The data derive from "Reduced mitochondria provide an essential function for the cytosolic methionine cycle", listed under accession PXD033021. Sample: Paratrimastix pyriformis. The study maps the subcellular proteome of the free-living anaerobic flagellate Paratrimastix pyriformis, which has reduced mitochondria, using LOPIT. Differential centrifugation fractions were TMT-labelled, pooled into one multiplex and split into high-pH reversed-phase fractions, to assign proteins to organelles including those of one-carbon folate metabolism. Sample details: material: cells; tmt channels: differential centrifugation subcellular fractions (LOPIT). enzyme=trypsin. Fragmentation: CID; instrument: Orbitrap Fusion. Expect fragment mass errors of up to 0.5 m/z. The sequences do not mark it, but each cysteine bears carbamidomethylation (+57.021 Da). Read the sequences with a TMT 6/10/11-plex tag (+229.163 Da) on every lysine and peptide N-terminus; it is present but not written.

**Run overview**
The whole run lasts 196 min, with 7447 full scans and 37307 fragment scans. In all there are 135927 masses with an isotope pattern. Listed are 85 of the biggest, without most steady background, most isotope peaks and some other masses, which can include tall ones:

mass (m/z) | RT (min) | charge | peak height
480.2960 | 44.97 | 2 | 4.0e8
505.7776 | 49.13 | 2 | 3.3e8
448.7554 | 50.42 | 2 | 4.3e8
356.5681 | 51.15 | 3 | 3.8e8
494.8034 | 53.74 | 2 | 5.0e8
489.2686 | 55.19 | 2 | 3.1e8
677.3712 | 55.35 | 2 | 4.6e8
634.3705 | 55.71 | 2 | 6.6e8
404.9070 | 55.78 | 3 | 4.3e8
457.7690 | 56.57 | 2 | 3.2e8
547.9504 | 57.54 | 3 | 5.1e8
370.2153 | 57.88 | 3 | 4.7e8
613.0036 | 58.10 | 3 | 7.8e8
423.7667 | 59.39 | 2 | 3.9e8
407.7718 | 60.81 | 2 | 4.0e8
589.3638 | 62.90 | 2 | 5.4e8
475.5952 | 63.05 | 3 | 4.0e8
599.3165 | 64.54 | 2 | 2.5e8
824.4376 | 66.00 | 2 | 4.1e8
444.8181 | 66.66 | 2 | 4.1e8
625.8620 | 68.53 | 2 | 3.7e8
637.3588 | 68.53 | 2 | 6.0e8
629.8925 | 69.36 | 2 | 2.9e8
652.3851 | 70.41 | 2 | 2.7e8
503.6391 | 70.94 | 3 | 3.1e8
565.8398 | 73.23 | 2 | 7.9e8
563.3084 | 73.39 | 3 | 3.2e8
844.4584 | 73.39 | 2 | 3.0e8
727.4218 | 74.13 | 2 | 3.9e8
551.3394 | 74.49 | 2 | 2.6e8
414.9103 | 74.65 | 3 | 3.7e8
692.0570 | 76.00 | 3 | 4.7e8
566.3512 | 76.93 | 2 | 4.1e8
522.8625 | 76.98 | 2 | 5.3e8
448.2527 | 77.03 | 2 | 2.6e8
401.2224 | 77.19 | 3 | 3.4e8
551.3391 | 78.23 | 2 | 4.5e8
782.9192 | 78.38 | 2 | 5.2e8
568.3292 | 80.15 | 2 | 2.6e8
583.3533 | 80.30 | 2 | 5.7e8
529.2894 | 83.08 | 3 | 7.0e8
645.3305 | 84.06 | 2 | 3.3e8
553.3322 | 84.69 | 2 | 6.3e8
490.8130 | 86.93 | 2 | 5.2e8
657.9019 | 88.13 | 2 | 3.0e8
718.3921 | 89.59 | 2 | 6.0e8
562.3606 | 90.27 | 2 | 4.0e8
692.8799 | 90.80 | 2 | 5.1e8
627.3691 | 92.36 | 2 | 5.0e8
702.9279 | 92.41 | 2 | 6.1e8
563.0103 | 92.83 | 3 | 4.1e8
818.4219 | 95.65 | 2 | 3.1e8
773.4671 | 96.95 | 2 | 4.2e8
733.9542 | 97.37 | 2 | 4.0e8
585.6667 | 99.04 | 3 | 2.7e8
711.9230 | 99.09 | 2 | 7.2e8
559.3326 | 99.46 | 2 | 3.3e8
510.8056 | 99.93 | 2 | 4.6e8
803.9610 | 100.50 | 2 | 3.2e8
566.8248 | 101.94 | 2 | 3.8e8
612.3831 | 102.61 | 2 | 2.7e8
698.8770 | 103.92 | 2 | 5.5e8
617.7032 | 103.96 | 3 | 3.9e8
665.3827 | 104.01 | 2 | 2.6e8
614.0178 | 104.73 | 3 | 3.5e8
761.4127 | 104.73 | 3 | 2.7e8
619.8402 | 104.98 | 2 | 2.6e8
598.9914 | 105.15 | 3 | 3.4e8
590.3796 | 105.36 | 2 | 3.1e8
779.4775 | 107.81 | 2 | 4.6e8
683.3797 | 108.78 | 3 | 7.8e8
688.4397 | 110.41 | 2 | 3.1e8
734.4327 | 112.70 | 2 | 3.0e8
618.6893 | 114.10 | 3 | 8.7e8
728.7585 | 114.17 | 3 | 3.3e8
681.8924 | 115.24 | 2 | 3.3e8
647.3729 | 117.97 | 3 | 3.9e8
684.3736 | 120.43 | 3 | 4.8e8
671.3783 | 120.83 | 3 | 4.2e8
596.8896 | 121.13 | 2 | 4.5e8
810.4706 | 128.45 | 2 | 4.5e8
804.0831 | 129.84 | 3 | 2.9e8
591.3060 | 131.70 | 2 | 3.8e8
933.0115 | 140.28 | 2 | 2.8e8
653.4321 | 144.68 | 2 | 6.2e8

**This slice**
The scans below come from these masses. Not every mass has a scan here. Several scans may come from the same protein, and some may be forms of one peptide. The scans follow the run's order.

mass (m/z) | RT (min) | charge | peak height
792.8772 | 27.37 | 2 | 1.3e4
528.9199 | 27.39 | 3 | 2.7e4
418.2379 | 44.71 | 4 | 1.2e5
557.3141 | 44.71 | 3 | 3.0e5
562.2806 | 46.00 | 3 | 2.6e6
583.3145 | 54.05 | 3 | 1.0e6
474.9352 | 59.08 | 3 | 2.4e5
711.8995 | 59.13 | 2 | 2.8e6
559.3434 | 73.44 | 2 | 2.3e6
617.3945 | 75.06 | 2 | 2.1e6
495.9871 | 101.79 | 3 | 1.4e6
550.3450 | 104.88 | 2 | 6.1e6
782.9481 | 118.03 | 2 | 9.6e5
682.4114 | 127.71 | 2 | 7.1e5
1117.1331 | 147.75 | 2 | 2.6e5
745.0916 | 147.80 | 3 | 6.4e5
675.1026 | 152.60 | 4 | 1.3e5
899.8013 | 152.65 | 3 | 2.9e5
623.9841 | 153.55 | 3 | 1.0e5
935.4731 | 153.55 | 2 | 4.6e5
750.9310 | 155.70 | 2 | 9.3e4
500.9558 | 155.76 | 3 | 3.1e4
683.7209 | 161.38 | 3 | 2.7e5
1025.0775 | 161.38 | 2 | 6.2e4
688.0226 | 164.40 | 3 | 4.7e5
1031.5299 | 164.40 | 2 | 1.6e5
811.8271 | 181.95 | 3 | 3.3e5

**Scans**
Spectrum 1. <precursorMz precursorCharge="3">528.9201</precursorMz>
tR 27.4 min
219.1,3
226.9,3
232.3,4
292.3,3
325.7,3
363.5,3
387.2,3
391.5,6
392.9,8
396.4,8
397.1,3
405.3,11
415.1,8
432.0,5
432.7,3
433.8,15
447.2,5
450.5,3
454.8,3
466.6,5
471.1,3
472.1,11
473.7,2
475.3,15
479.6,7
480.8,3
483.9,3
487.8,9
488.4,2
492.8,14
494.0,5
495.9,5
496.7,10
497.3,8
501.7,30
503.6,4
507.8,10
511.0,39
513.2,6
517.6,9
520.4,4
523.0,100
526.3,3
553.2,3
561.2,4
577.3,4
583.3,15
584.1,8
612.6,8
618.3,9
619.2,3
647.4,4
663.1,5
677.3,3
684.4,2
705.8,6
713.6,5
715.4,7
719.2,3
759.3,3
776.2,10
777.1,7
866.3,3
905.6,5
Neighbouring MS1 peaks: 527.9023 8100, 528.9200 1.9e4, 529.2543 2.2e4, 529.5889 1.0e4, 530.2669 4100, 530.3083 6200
Ions assigned: prec-H2O^3 523.0; y10^2 501.7; b7-H2O^2 475.3; b3 583.3; b6^2 433.8; y10-H2O^2 492.8; b5^2 405.3; y8 776.2; y6 618.3; b3 13C 584.1; y5 561.2; y7 719.2; y6 13C 619.2; b6 866.3
Best candidate: EHSPEGTGEAEGR
Confidence: 0.99
Source protein: Nucleolar 27S pre-rRNA processing Urb2/Npa2 C-terminal domain-containing protein (PAPYR_2978, A0ABQ8USQ2)

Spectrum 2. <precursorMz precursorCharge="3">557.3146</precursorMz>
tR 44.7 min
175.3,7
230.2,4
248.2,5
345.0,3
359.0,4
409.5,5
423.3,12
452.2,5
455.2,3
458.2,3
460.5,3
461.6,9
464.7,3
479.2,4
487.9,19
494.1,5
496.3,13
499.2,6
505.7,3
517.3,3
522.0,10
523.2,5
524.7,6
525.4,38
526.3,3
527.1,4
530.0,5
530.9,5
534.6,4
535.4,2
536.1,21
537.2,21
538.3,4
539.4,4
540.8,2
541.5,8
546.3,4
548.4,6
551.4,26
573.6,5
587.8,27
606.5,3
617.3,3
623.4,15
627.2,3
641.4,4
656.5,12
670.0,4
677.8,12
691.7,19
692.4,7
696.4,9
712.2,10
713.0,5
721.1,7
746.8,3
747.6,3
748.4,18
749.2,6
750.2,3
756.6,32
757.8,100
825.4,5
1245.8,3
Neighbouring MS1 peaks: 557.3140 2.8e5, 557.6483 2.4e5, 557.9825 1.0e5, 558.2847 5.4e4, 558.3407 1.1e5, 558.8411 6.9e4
Ions assigned: b6^2 587.8; prec-H2O^3 551.4; b4^2 487.9; b8^2 691.7; b9^2 748.4; b7^2 623.4; y4 496.3; y9^2 656.5; b3^2 423.3; b8^3 461.6; y6 696.4; y1 175.3; y7 825.4; b7 1245.8
Best candidate: EKEEAEAHLR
Confidence: 0.99
Source protein: Ras-related protein Rab-14 (PAPYR_1082, A0ABQ8UUC0)

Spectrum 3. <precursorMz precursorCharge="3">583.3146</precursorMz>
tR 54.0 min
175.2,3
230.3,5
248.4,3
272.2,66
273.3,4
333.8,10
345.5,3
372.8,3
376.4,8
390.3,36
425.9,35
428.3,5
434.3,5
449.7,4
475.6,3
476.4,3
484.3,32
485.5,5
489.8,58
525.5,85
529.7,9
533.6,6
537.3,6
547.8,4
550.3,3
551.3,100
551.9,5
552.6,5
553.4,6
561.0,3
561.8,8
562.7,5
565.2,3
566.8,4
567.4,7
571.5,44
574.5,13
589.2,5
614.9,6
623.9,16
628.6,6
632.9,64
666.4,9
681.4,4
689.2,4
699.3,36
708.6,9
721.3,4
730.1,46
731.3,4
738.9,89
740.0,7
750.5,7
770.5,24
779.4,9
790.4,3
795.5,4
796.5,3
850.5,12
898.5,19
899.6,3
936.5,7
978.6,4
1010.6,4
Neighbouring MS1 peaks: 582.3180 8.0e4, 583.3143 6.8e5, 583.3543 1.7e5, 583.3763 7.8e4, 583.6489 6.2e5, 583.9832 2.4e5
Ions assigned: b12^2 738.9; b8^2 525.5; y2 272.2; b10^2 632.9; b7^2 489.8; b12-H2O^2 730.1; y5 571.5; b5^2 390.3; y6 699.3; b6^2 425.9; y4 484.3; y7 770.5; y8 898.5; b10-H2O^2 623.9; b6 850.5; b4^2 333.8; b4 666.4; b5 779.4; b3 537.3; y8^2 449.7; b7 978.6; y1 175.2; y8 13C 899.6
Best candidate: HAVELAQAQSPDPR
Confidence: 0.99
Source protein: Nucleolar 27S pre-rRNA processing Urb2/Npa2 C-terminal domain-containing protein (PAPYR_2978, A0ABQ8USQ2)

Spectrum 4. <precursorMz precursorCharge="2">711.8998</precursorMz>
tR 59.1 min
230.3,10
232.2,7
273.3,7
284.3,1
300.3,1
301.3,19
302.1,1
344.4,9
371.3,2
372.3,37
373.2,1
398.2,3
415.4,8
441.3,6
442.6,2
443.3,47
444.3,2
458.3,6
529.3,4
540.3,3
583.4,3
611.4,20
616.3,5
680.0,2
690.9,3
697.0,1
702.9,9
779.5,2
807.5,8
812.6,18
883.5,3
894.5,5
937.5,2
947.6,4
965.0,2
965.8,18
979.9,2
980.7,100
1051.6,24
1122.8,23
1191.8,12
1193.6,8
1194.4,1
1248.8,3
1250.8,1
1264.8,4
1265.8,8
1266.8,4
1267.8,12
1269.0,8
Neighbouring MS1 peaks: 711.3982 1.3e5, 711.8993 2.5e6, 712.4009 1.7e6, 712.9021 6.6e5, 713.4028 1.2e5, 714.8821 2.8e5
Ions assigned: y10 980.7; b3 443.3; b2 372.3; y11 1051.6; y12 1122.8; b5 611.4; b1 301.3; y8 812.6; b9 965.8; b11 1191.8; prec-H2O^2 702.9; a2 344.4; a3 415.4; b7 807.5; y2 232.2; a1 273.3; y4 458.3; y4-NH3 441.3; y6 616.3; b8 894.5; b9-H2O 947.6; y5 529.3; y9 883.5; a5 583.4; b4 540.3; b12 1248.8; y9^2 442.6; b3 13C 444.3; b2 13C 373.2
Best candidate: AAAPAPVSAPEGR
Confidence: 0.99
Source protein: Nucleolar 27S pre-rRNA processing Urb2/Npa2 C-terminal domain-containing protein (PAPYR_2978, A0ABQ8USQ2)

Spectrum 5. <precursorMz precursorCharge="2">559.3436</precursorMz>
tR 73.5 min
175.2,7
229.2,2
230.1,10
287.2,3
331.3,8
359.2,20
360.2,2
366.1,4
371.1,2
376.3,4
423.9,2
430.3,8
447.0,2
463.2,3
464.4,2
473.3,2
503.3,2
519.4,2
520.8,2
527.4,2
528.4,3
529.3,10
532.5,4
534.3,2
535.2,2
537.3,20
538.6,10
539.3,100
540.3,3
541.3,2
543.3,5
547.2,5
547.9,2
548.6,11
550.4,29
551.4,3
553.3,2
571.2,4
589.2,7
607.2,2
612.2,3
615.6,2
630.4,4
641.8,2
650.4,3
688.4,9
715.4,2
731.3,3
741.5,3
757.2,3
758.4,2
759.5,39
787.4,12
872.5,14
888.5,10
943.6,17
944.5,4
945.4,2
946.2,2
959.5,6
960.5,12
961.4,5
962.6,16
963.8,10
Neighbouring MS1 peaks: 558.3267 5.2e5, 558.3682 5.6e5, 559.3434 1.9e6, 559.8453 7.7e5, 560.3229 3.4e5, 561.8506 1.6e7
Ions assigned: b5 759.5; prec-H2O^2 550.4; y3 359.2; b7 943.6; b6 872.5; y7 787.4; b3 529.3; y6 688.4; b1 331.3; b2 430.3; y1 175.2; b4 630.4; b7 13C 944.5; b5-H2O 741.5; y3 13C 360.2
Best candidate: TVVTELAR
Confidence: 0.99
Source protein: Nucleolar 27S pre-rRNA processing Urb2/Npa2 C-terminal domain-containing protein (PAPYR_2978, A0ABQ8USQ2)

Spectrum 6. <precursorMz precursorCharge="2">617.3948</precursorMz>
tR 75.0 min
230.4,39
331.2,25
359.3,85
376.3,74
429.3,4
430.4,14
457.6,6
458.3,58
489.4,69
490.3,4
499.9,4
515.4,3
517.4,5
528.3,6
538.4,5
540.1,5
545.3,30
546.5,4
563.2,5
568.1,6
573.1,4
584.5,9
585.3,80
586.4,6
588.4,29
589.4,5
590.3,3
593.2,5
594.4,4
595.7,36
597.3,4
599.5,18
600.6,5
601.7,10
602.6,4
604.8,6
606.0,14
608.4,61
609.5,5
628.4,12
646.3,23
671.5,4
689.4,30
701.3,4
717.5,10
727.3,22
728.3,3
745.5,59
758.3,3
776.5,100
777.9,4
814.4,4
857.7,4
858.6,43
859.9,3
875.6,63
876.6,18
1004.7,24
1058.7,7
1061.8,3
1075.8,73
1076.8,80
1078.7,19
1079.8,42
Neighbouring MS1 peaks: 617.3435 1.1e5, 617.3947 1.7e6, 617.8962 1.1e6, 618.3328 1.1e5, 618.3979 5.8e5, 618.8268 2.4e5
Ions assigned: y5 776.5; b1 359.3; y1 376.3; y2 489.4; y6 875.6; prec-H2O^2 608.4; b5 745.5; b2 458.3; b6 858.6; b3 545.3; y4 689.4; y3 588.4; a1 331.2; b4 646.3; b5-H2O 727.3; y6 13C 876.6; a2 430.4; b4-H2O 628.4; a5 717.5; y3 13C 589.4; a3 517.4; y4-H2O 671.5; y2 13C 490.3; b3 13C 546.5; b5-H2O 13C 728.3
Best candidate: EVSTVIK
Confidence: 0.99
Source protein: Uncharacterized protein (PAPYR_10427, A0ABQ8U616)

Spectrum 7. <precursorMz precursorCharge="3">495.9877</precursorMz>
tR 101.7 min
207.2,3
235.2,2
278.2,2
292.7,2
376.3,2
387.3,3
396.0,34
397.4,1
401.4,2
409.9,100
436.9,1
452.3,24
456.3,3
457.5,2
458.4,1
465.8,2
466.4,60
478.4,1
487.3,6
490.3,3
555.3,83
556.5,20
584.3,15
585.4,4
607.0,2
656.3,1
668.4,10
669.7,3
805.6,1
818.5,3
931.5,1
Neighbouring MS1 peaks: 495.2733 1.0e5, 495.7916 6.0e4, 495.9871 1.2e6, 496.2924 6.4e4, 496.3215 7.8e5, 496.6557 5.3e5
Ions assigned: b5^2 409.9; y5 555.3; b6^2 466.4; y8^2 452.3; b3 584.3; y6 668.4; b3 13C 585.4; y3 387.3; b2 456.3; b5 818.5; prec-H2O^3 490.3; y5^2 278.2; b6 931.5
Best candidate: LLQPHIPALVR
Confidence: 0.99
Source protein: Nucleolar 27S pre-rRNA processing Urb2/Npa2 C-terminal domain-containing protein (PAPYR_2978, A0ABQ8USQ2)

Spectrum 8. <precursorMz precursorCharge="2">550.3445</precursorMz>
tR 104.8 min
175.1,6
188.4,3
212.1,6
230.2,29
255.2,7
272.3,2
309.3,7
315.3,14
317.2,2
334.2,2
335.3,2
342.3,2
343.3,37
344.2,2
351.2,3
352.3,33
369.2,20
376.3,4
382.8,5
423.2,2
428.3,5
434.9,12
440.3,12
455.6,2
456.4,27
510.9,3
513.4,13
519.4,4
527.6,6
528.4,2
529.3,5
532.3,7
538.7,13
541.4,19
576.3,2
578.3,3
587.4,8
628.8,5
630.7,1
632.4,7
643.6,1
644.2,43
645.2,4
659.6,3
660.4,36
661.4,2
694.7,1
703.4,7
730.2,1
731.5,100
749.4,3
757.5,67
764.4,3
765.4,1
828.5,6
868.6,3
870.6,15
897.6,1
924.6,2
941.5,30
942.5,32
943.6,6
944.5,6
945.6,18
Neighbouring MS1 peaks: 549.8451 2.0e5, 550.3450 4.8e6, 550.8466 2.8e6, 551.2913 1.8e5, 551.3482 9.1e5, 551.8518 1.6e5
Ions assigned: b5 731.5; y7 757.5; y6 644.2; b1 343.3; b4 660.4; y3-NH3 352.3; b2 456.4; y3 369.2; prec-H2O^2 541.4; a1 315.3; b3 513.4; y4 440.3; y5 587.4; y2-NH3 255.2; a4 632.4; b6 828.5; y1 175.1; a2 428.3; y6 13C 645.2; y3-H2O 351.2; y2 272.3; y4-NH3 423.2; b4 13C 661.4
Best candidate: LLGFAPPR
Confidence: 0.99
Source protein: Calcium load-activated calcium channel (PAPYR_5230, A0ABQ8UKJ5)

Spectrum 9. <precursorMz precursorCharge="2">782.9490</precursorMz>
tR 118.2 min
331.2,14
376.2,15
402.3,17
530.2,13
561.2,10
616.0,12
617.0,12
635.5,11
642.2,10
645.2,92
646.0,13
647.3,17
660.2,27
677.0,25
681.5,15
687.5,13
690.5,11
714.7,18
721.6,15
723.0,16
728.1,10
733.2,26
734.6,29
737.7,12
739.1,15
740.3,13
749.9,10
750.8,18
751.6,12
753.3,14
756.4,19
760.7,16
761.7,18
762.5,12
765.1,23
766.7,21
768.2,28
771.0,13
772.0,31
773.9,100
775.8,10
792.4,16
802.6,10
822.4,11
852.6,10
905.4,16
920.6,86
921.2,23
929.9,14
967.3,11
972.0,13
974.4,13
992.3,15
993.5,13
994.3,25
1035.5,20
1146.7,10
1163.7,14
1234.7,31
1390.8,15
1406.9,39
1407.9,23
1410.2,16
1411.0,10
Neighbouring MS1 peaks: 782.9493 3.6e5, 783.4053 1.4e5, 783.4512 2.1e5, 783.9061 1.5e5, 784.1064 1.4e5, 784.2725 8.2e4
Ions assigned: prec-H2O^2 773.9; b4 645.2; y8 920.6; y11 1234.7; y6 660.2; y9 1035.5; b2 402.3; b5 792.4; b6 905.4; b11 1390.8; b1 331.2; y10 1163.7; b7-H2O 974.4; b4 13C 646.0; b3 530.2
Best candidate: TAQDFISVSVLR
Confidence: 0.99
Source protein: Uncharacterized protein (PAPYR_6740, A0ABQ8UEN0)

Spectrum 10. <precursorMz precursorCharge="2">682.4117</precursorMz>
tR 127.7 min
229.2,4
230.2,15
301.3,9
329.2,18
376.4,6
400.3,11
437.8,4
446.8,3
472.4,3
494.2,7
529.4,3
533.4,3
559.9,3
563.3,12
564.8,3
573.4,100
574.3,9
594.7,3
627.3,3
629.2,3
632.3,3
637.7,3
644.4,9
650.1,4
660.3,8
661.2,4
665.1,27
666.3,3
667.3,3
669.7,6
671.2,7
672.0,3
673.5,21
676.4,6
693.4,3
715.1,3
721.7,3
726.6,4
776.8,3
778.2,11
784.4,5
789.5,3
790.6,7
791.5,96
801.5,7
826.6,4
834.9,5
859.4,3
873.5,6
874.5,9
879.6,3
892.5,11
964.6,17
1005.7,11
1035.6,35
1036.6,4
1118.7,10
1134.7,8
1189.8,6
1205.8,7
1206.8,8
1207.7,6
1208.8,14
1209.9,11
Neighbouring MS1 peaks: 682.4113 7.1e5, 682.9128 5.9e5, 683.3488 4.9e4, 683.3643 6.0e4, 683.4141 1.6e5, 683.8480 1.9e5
Ions assigned: y5 573.4; b5 791.5; y9 1035.6; prec-H2O^2 673.5; b1 329.2; y8 964.6; b3 563.3; b7 1005.7; b6 892.5; b2 400.3; b8 1118.7; b6-H2O 874.5; a1 301.3; y5 13C 574.3; y7 801.5; b9 1189.8; b4 676.4; y7-NH3 784.4; y9 13C 1036.6; y2-NH3 229.2; y4 472.4
Best candidate: VAYLDTLLAR
Confidence: 0.99
Source protein: Nucleolar 27S pre-rRNA processing Urb2/Npa2 C-terminal domain-containing protein (PAPYR_2978, A0ABQ8USQ2)

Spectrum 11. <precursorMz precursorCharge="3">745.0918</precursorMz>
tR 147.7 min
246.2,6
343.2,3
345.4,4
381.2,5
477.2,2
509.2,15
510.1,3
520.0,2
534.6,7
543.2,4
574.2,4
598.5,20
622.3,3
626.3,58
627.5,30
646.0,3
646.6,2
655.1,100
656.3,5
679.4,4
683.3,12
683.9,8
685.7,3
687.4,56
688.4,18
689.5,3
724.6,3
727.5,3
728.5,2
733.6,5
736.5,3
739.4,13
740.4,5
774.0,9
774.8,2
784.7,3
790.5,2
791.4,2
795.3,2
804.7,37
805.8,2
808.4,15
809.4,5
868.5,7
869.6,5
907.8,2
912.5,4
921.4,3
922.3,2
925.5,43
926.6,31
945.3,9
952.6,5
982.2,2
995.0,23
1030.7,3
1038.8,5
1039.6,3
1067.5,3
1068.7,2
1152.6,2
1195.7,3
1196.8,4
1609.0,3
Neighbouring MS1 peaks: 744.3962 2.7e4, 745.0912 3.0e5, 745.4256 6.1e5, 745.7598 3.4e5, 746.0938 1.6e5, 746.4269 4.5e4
Ions assigned: b10^2 655.1; y6 626.3; b4 687.4; y9 925.5; b13^2 804.7; y9 13C 926.6; y6 13C 627.5; b17^2 995.0; b9^2 598.5; b4 13C 688.4; b11^2 683.3; y15^2 774.0; b16^2 945.3; y8 868.5; y2 246.2; y10 1038.8; b7 952.6; y8 13C 869.6; y3 345.4; b3 574.2; b10-H2O^2 646.0; b8 1067.5; b9 1195.7; y10 13C 1039.6; b1 343.2; y10^2 520.0
Best candidate: LACLPPADQLGEIPALVAR
Confidence: 0.99
Source protein: Nucleolar 27S pre-rRNA processing Urb2/Npa2 C-terminal domain-containing protein (PAPYR_2978, A0ABQ8USQ2)

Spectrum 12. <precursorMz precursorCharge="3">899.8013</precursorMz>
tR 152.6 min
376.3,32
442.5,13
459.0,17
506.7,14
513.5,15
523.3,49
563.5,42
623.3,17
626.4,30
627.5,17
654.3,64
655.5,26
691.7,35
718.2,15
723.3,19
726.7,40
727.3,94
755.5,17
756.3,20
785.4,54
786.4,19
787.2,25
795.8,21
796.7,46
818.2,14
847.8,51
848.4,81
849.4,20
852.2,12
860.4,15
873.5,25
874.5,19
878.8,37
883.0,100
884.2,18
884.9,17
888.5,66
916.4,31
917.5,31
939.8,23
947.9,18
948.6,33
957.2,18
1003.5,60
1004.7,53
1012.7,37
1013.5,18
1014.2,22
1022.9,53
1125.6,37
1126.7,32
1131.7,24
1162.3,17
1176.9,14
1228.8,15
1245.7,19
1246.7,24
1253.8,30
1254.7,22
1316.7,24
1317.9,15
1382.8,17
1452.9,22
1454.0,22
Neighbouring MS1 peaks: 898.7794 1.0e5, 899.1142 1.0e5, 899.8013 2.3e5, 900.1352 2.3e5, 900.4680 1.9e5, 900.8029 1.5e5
Ions assigned: b11^2 727.3; b13^2 848.4; y3 654.3; y6 1003.5; y4 785.4; b16^2 1022.9; y2 523.3; b7 1012.7; b8 1125.6; b10^2 691.7; y1 376.3; b8 13C 1126.7; y5 916.4; b9 1253.8; b4 626.4; y11^2 787.2; y9 1316.7; b11 13C 1454.0; b11 1452.9; b9 13C 1254.7; y4 13C 786.4; y10^2 723.3; b7 13C 1013.5; b15^2 957.2; y8^2 623.3; b5 755.5
Best candidate: IAVIEQELQQANQSMMMM[+15.9949]K
Confidence: 0.95
Source protein: Calcium load-activated calcium channel (PAPYR_5230, A0ABQ8UKJ5)

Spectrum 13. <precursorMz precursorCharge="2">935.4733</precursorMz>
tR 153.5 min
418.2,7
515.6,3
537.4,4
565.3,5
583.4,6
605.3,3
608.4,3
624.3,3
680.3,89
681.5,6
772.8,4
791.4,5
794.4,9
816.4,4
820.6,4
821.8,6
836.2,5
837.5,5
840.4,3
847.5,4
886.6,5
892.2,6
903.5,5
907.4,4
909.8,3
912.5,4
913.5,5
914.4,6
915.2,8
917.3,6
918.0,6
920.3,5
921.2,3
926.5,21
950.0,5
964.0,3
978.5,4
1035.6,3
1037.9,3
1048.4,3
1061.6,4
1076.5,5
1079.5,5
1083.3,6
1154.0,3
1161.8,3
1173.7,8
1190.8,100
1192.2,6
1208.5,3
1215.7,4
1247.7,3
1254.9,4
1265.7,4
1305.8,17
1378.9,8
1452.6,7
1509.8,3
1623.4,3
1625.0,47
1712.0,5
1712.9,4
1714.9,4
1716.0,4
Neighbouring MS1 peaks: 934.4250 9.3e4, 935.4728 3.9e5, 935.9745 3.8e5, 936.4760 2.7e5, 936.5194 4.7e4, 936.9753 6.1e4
Ions assigned: y10 1190.8; b4 680.3; b12 1625.0; prec-H2O^2 926.5; y11 1305.8; b5 794.4; b10 1378.9; y12 1452.6; b2 418.2; b4 13C 681.5; b8 1079.5; y6 791.4; b3 565.3; y9 1076.5; b6 907.4; a3 537.4; b9 1265.7; b8-H2O 1061.6; b7 978.5; b11 1509.8; y5 605.3; b9-H2O 1247.7
Best candidate: STFN[+0.9840]NLATWLMDAR
Confidence: 0.99
Source protein: Ras-related protein Rab-14 (PAPYR_1082, A0ABQ8UUC0)

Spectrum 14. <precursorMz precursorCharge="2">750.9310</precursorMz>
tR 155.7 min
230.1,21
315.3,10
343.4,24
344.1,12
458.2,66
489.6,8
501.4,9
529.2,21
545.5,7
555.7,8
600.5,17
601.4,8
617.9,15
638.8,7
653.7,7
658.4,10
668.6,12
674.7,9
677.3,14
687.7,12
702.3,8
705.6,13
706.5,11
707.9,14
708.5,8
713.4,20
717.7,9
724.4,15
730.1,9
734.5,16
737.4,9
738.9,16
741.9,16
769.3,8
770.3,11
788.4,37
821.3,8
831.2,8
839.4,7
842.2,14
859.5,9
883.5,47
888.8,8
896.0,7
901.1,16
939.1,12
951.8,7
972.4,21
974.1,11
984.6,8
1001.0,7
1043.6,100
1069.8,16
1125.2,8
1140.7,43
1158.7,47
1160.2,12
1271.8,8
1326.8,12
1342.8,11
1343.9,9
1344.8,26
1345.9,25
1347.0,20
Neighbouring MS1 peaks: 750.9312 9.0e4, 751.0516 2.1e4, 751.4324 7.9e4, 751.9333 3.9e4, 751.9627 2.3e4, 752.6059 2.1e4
Ions assigned: y9 1043.6; b2 458.2; y10 1158.7; b7 883.5; b9 1140.7; y6 788.4; b1 343.4; y8 972.4; b3 529.2; b5 713.4; b4 600.5; prec-H2O^2 741.9; y2-NH3 344.1; b10 1326.8; b6 770.3; a1 315.3; a3 501.4
Best candidate: LDAALGLWAWR
Confidence: 0.99
Source protein: Zinc finger Sec23/Sec24-type domain-containing protein (PAPYR_10140, A0ABQ8UBK7)

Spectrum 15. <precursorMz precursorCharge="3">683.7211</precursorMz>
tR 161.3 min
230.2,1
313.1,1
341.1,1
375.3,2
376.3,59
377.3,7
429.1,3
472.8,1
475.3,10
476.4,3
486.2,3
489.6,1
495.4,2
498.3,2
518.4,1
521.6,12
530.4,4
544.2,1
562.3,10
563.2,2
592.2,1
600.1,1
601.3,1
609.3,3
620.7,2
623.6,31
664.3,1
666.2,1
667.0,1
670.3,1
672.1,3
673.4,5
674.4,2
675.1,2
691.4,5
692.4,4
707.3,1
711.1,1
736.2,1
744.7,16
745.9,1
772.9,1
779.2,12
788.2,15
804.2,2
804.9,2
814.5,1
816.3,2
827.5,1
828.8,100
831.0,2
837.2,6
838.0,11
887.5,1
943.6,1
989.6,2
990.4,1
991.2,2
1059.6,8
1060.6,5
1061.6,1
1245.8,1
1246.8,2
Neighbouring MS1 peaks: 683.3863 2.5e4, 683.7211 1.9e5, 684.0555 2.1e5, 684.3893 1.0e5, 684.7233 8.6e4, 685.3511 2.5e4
Ions assigned: b13-H2O^2 828.8; y1 376.3; b9^2 623.6; b11^2 744.7; b12^2 788.2; b12-H2O^2 779.2; b8-H2O^2 521.6; y3 562.3; y2 475.3; b8 1059.6; y1 13C 377.3; y4 691.4; b8 13C 1060.6; y4-H2O 673.4; b8^2 530.4; y2 13C 476.4; y3 13C 563.2
Best candidate: LLECAATAWLESVK
Confidence: 0.99
Source protein: Exocyst complex component (PAPYR_4238, A0ABQ8ULZ4)

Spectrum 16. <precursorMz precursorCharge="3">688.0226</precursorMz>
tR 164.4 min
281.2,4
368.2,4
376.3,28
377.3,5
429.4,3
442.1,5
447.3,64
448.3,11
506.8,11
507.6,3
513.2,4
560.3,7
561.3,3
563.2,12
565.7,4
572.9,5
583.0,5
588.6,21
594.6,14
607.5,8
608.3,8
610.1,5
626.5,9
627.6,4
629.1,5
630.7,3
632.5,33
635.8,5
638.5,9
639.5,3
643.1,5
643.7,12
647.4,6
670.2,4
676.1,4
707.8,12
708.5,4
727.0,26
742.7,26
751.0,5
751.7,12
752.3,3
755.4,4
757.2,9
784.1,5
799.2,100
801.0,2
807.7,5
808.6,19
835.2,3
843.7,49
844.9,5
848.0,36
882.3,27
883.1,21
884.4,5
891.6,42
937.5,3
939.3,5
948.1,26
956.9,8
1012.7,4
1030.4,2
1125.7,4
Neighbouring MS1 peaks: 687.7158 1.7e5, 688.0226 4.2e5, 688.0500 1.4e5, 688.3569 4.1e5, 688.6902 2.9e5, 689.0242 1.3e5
Relative to scan 12, this peptide measures about 635.34 Da lighter. Recurring here: that scan's b4, b5, b7, b8, b11^2 and b13^2. Shifted by that mass: scan 12's y5 to 281.2 (y2 here), y6 to 368.2 (y3 here).
Ions assigned: b14^2 891.6; b13^2 848.0; b11^2 727.0; b15-H2O^2 948.1; b8^2 563.2; b7^2 506.8; b4 626.5; b12^2 784.1; y5 610.1; b5 755.4; y3 368.2; b8 1125.7; y2 281.2; b3 513.2; b7 1012.7; y8 937.5
Best candidate: IAVIEQELQQANQSMM
Confidence: 0.90
Source protein: Calcium load-activated calcium channel (PAPYR_5230, A0ABQ8UKJ5)

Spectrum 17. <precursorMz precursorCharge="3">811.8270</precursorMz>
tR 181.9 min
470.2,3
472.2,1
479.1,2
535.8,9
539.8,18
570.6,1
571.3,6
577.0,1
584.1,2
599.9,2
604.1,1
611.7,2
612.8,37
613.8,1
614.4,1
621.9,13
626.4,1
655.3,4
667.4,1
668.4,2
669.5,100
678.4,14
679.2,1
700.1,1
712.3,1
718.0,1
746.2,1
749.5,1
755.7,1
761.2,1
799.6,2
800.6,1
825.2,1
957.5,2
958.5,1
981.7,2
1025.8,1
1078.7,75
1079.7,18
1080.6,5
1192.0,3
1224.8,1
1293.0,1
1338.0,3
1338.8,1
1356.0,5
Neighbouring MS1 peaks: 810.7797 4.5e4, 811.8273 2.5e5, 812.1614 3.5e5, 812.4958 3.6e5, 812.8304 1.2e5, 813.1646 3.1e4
Ions assigned: b11-H2O^2 669.5; y10 1078.7; b10-H2O^2 612.8; y10 13C 1079.7; y10^2 539.8; b11^2 678.4; b10^2 621.9; b8^2 535.8; b11 1356.0; b11-H2O 1338.0; y11 1192.0
Best candidate: ILQQSSALATLPPAILDIIAR
Confidence: 0.99
Source protein: Nucleolar 27S pre-rRNA processing Urb2/Npa2 C-terminal domain-containing protein (PAPYR_2978, A0ABQ8USQ2)

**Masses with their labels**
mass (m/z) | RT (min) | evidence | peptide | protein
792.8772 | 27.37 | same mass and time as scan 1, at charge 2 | EHSPEGTGEAEGR | Nucleolar 27S pre-rRNA processing Urb2/Npa2 C-terminal domain-containing protein (A0ABQ8USQ2)
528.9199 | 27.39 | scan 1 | EHSPEGTGEAEGR | Nucleolar 27S pre-rRNA processing Urb2/Npa2 C-terminal domain-containing protein (A0ABQ8USQ2)
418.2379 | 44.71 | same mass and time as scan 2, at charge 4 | EKEEAEAHLR | Ras-related protein Rab-14 (A0ABQ8UUC0)
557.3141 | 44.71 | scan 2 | EKEEAEAHLR | Ras-related protein Rab-14 (A0ABQ8UUC0)
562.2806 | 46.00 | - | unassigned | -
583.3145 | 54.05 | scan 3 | HAVELAQAQSPDPR | Nucleolar 27S pre-rRNA processing Urb2/Npa2 C-terminal domain-containing protein (A0ABQ8USQ2)
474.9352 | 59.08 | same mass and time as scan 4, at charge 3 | AAAPAPVSAPEGR | Nucleolar 27S pre-rRNA processing Urb2/Npa2 C-terminal domain-containing protein (A0ABQ8USQ2)
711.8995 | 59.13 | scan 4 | AAAPAPVSAPEGR | Nucleolar 27S pre-rRNA processing Urb2/Npa2 C-terminal domain-containing protein (A0ABQ8USQ2)
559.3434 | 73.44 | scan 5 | TVVTELAR | Nucleolar 27S pre-rRNA processing Urb2/Npa2 C-terminal domain-containing protein (A0ABQ8USQ2)
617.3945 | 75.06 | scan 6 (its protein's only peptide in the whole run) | EVSTVIK | Uncharacterized protein (A0ABQ8U616) (rests on one peptide)
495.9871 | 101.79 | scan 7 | LLQPHIPALVR | Nucleolar 27S pre-rRNA processing Urb2/Npa2 C-terminal domain-containing protein (A0ABQ8USQ2)
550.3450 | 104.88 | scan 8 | LLGFAPPR | Calcium load-activated calcium channel (A0ABQ8UKJ5)
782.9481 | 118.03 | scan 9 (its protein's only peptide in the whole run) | TAQDFISVSVLR | Uncharacterized protein (A0ABQ8UEN0) (rests on one peptide)
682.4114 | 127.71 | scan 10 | VAYLDTLLAR | Nucleolar 27S pre-rRNA processing Urb2/Npa2 C-terminal domain-containing protein (A0ABQ8USQ2)
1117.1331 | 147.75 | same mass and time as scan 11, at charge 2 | LACLPPADQLGEIPALVAR | Nucleolar 27S pre-rRNA processing Urb2/Npa2 C-terminal domain-containing protein (A0ABQ8USQ2)
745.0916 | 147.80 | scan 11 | LACLPPADQLGEIPALVAR | Nucleolar 27S pre-rRNA processing Urb2/Npa2 C-terminal domain-containing protein (A0ABQ8USQ2)
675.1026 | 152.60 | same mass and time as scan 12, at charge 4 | IAVIEQELQQANQSMMMM[+15.9949]K | Calcium load-activated calcium channel (A0ABQ8UKJ5)
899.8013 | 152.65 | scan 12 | IAVIEQELQQANQSMMMM[+15.9949]K | Calcium load-activated calcium channel (A0ABQ8UKJ5)
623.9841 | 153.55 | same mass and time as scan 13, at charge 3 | STFN[+0.9840]NLATWLMDAR | Ras-related protein Rab-14 (A0ABQ8UUC0)
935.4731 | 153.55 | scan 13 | STFN[+0.9840]NLATWLMDAR | Ras-related protein Rab-14 (A0ABQ8UUC0)
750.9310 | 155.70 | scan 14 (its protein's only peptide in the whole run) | LDAALGLWAWR | Zinc finger Sec23/Sec24-type domain-containing protein (A0ABQ8UBK7) (rests on one peptide)
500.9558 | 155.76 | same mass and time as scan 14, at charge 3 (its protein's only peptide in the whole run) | LDAALGLWAWR | Zinc finger Sec23/Sec24-type domain-containing protein (A0ABQ8UBK7) (rests on one peptide)
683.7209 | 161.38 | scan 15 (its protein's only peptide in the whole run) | LLECAATAWLESVK | Exocyst complex component (A0ABQ8ULZ4) (rests on one peptide)
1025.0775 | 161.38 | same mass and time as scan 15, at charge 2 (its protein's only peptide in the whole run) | LLECAATAWLESVK | Exocyst complex component (A0ABQ8ULZ4) (rests on one peptide)
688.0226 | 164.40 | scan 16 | IAVIEQELQQANQSMM | Calcium load-activated calcium channel (A0ABQ8UKJ5)
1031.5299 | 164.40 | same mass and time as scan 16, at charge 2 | IAVIEQELQQANQSMM | Calcium load-activated calcium channel (A0ABQ8UKJ5)
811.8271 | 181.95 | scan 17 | ILQQSSALATLPPAILDIIAR | Nucleolar 27S pre-rRNA processing Urb2/Npa2 C-terminal domain-containing protein (A0ABQ8USQ2)

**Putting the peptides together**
- Scans 1, 3, 4, 5, 7, 10, 11 and 17: 8 peptides of Nucleolar 27S pre-rRNA processing Urb2/Npa2 C-terminal domain-containing protein (PAPYR_2978, A0ABQ8USQ2). These scans cover residues 65-85, 257-270, 549-559, 578-585, 828-840, 852-861, 1315-1327 and 1679-1697 of its 1858 residues.
- Scans 2 and 13: 2 peptides of Ras-related protein Rab-14 (PAPYR_1082, A0ABQ8UUC0). These scans cover residues 219-232 and 492-501 of its 871 residues.
- Scans 8, 12 and 16: 3 peptides of Calcium load-activated calcium channel (PAPYR_5230, A0ABQ8UKJ5). These scans cover residues 66-84 and 158-165 of its 180 residues.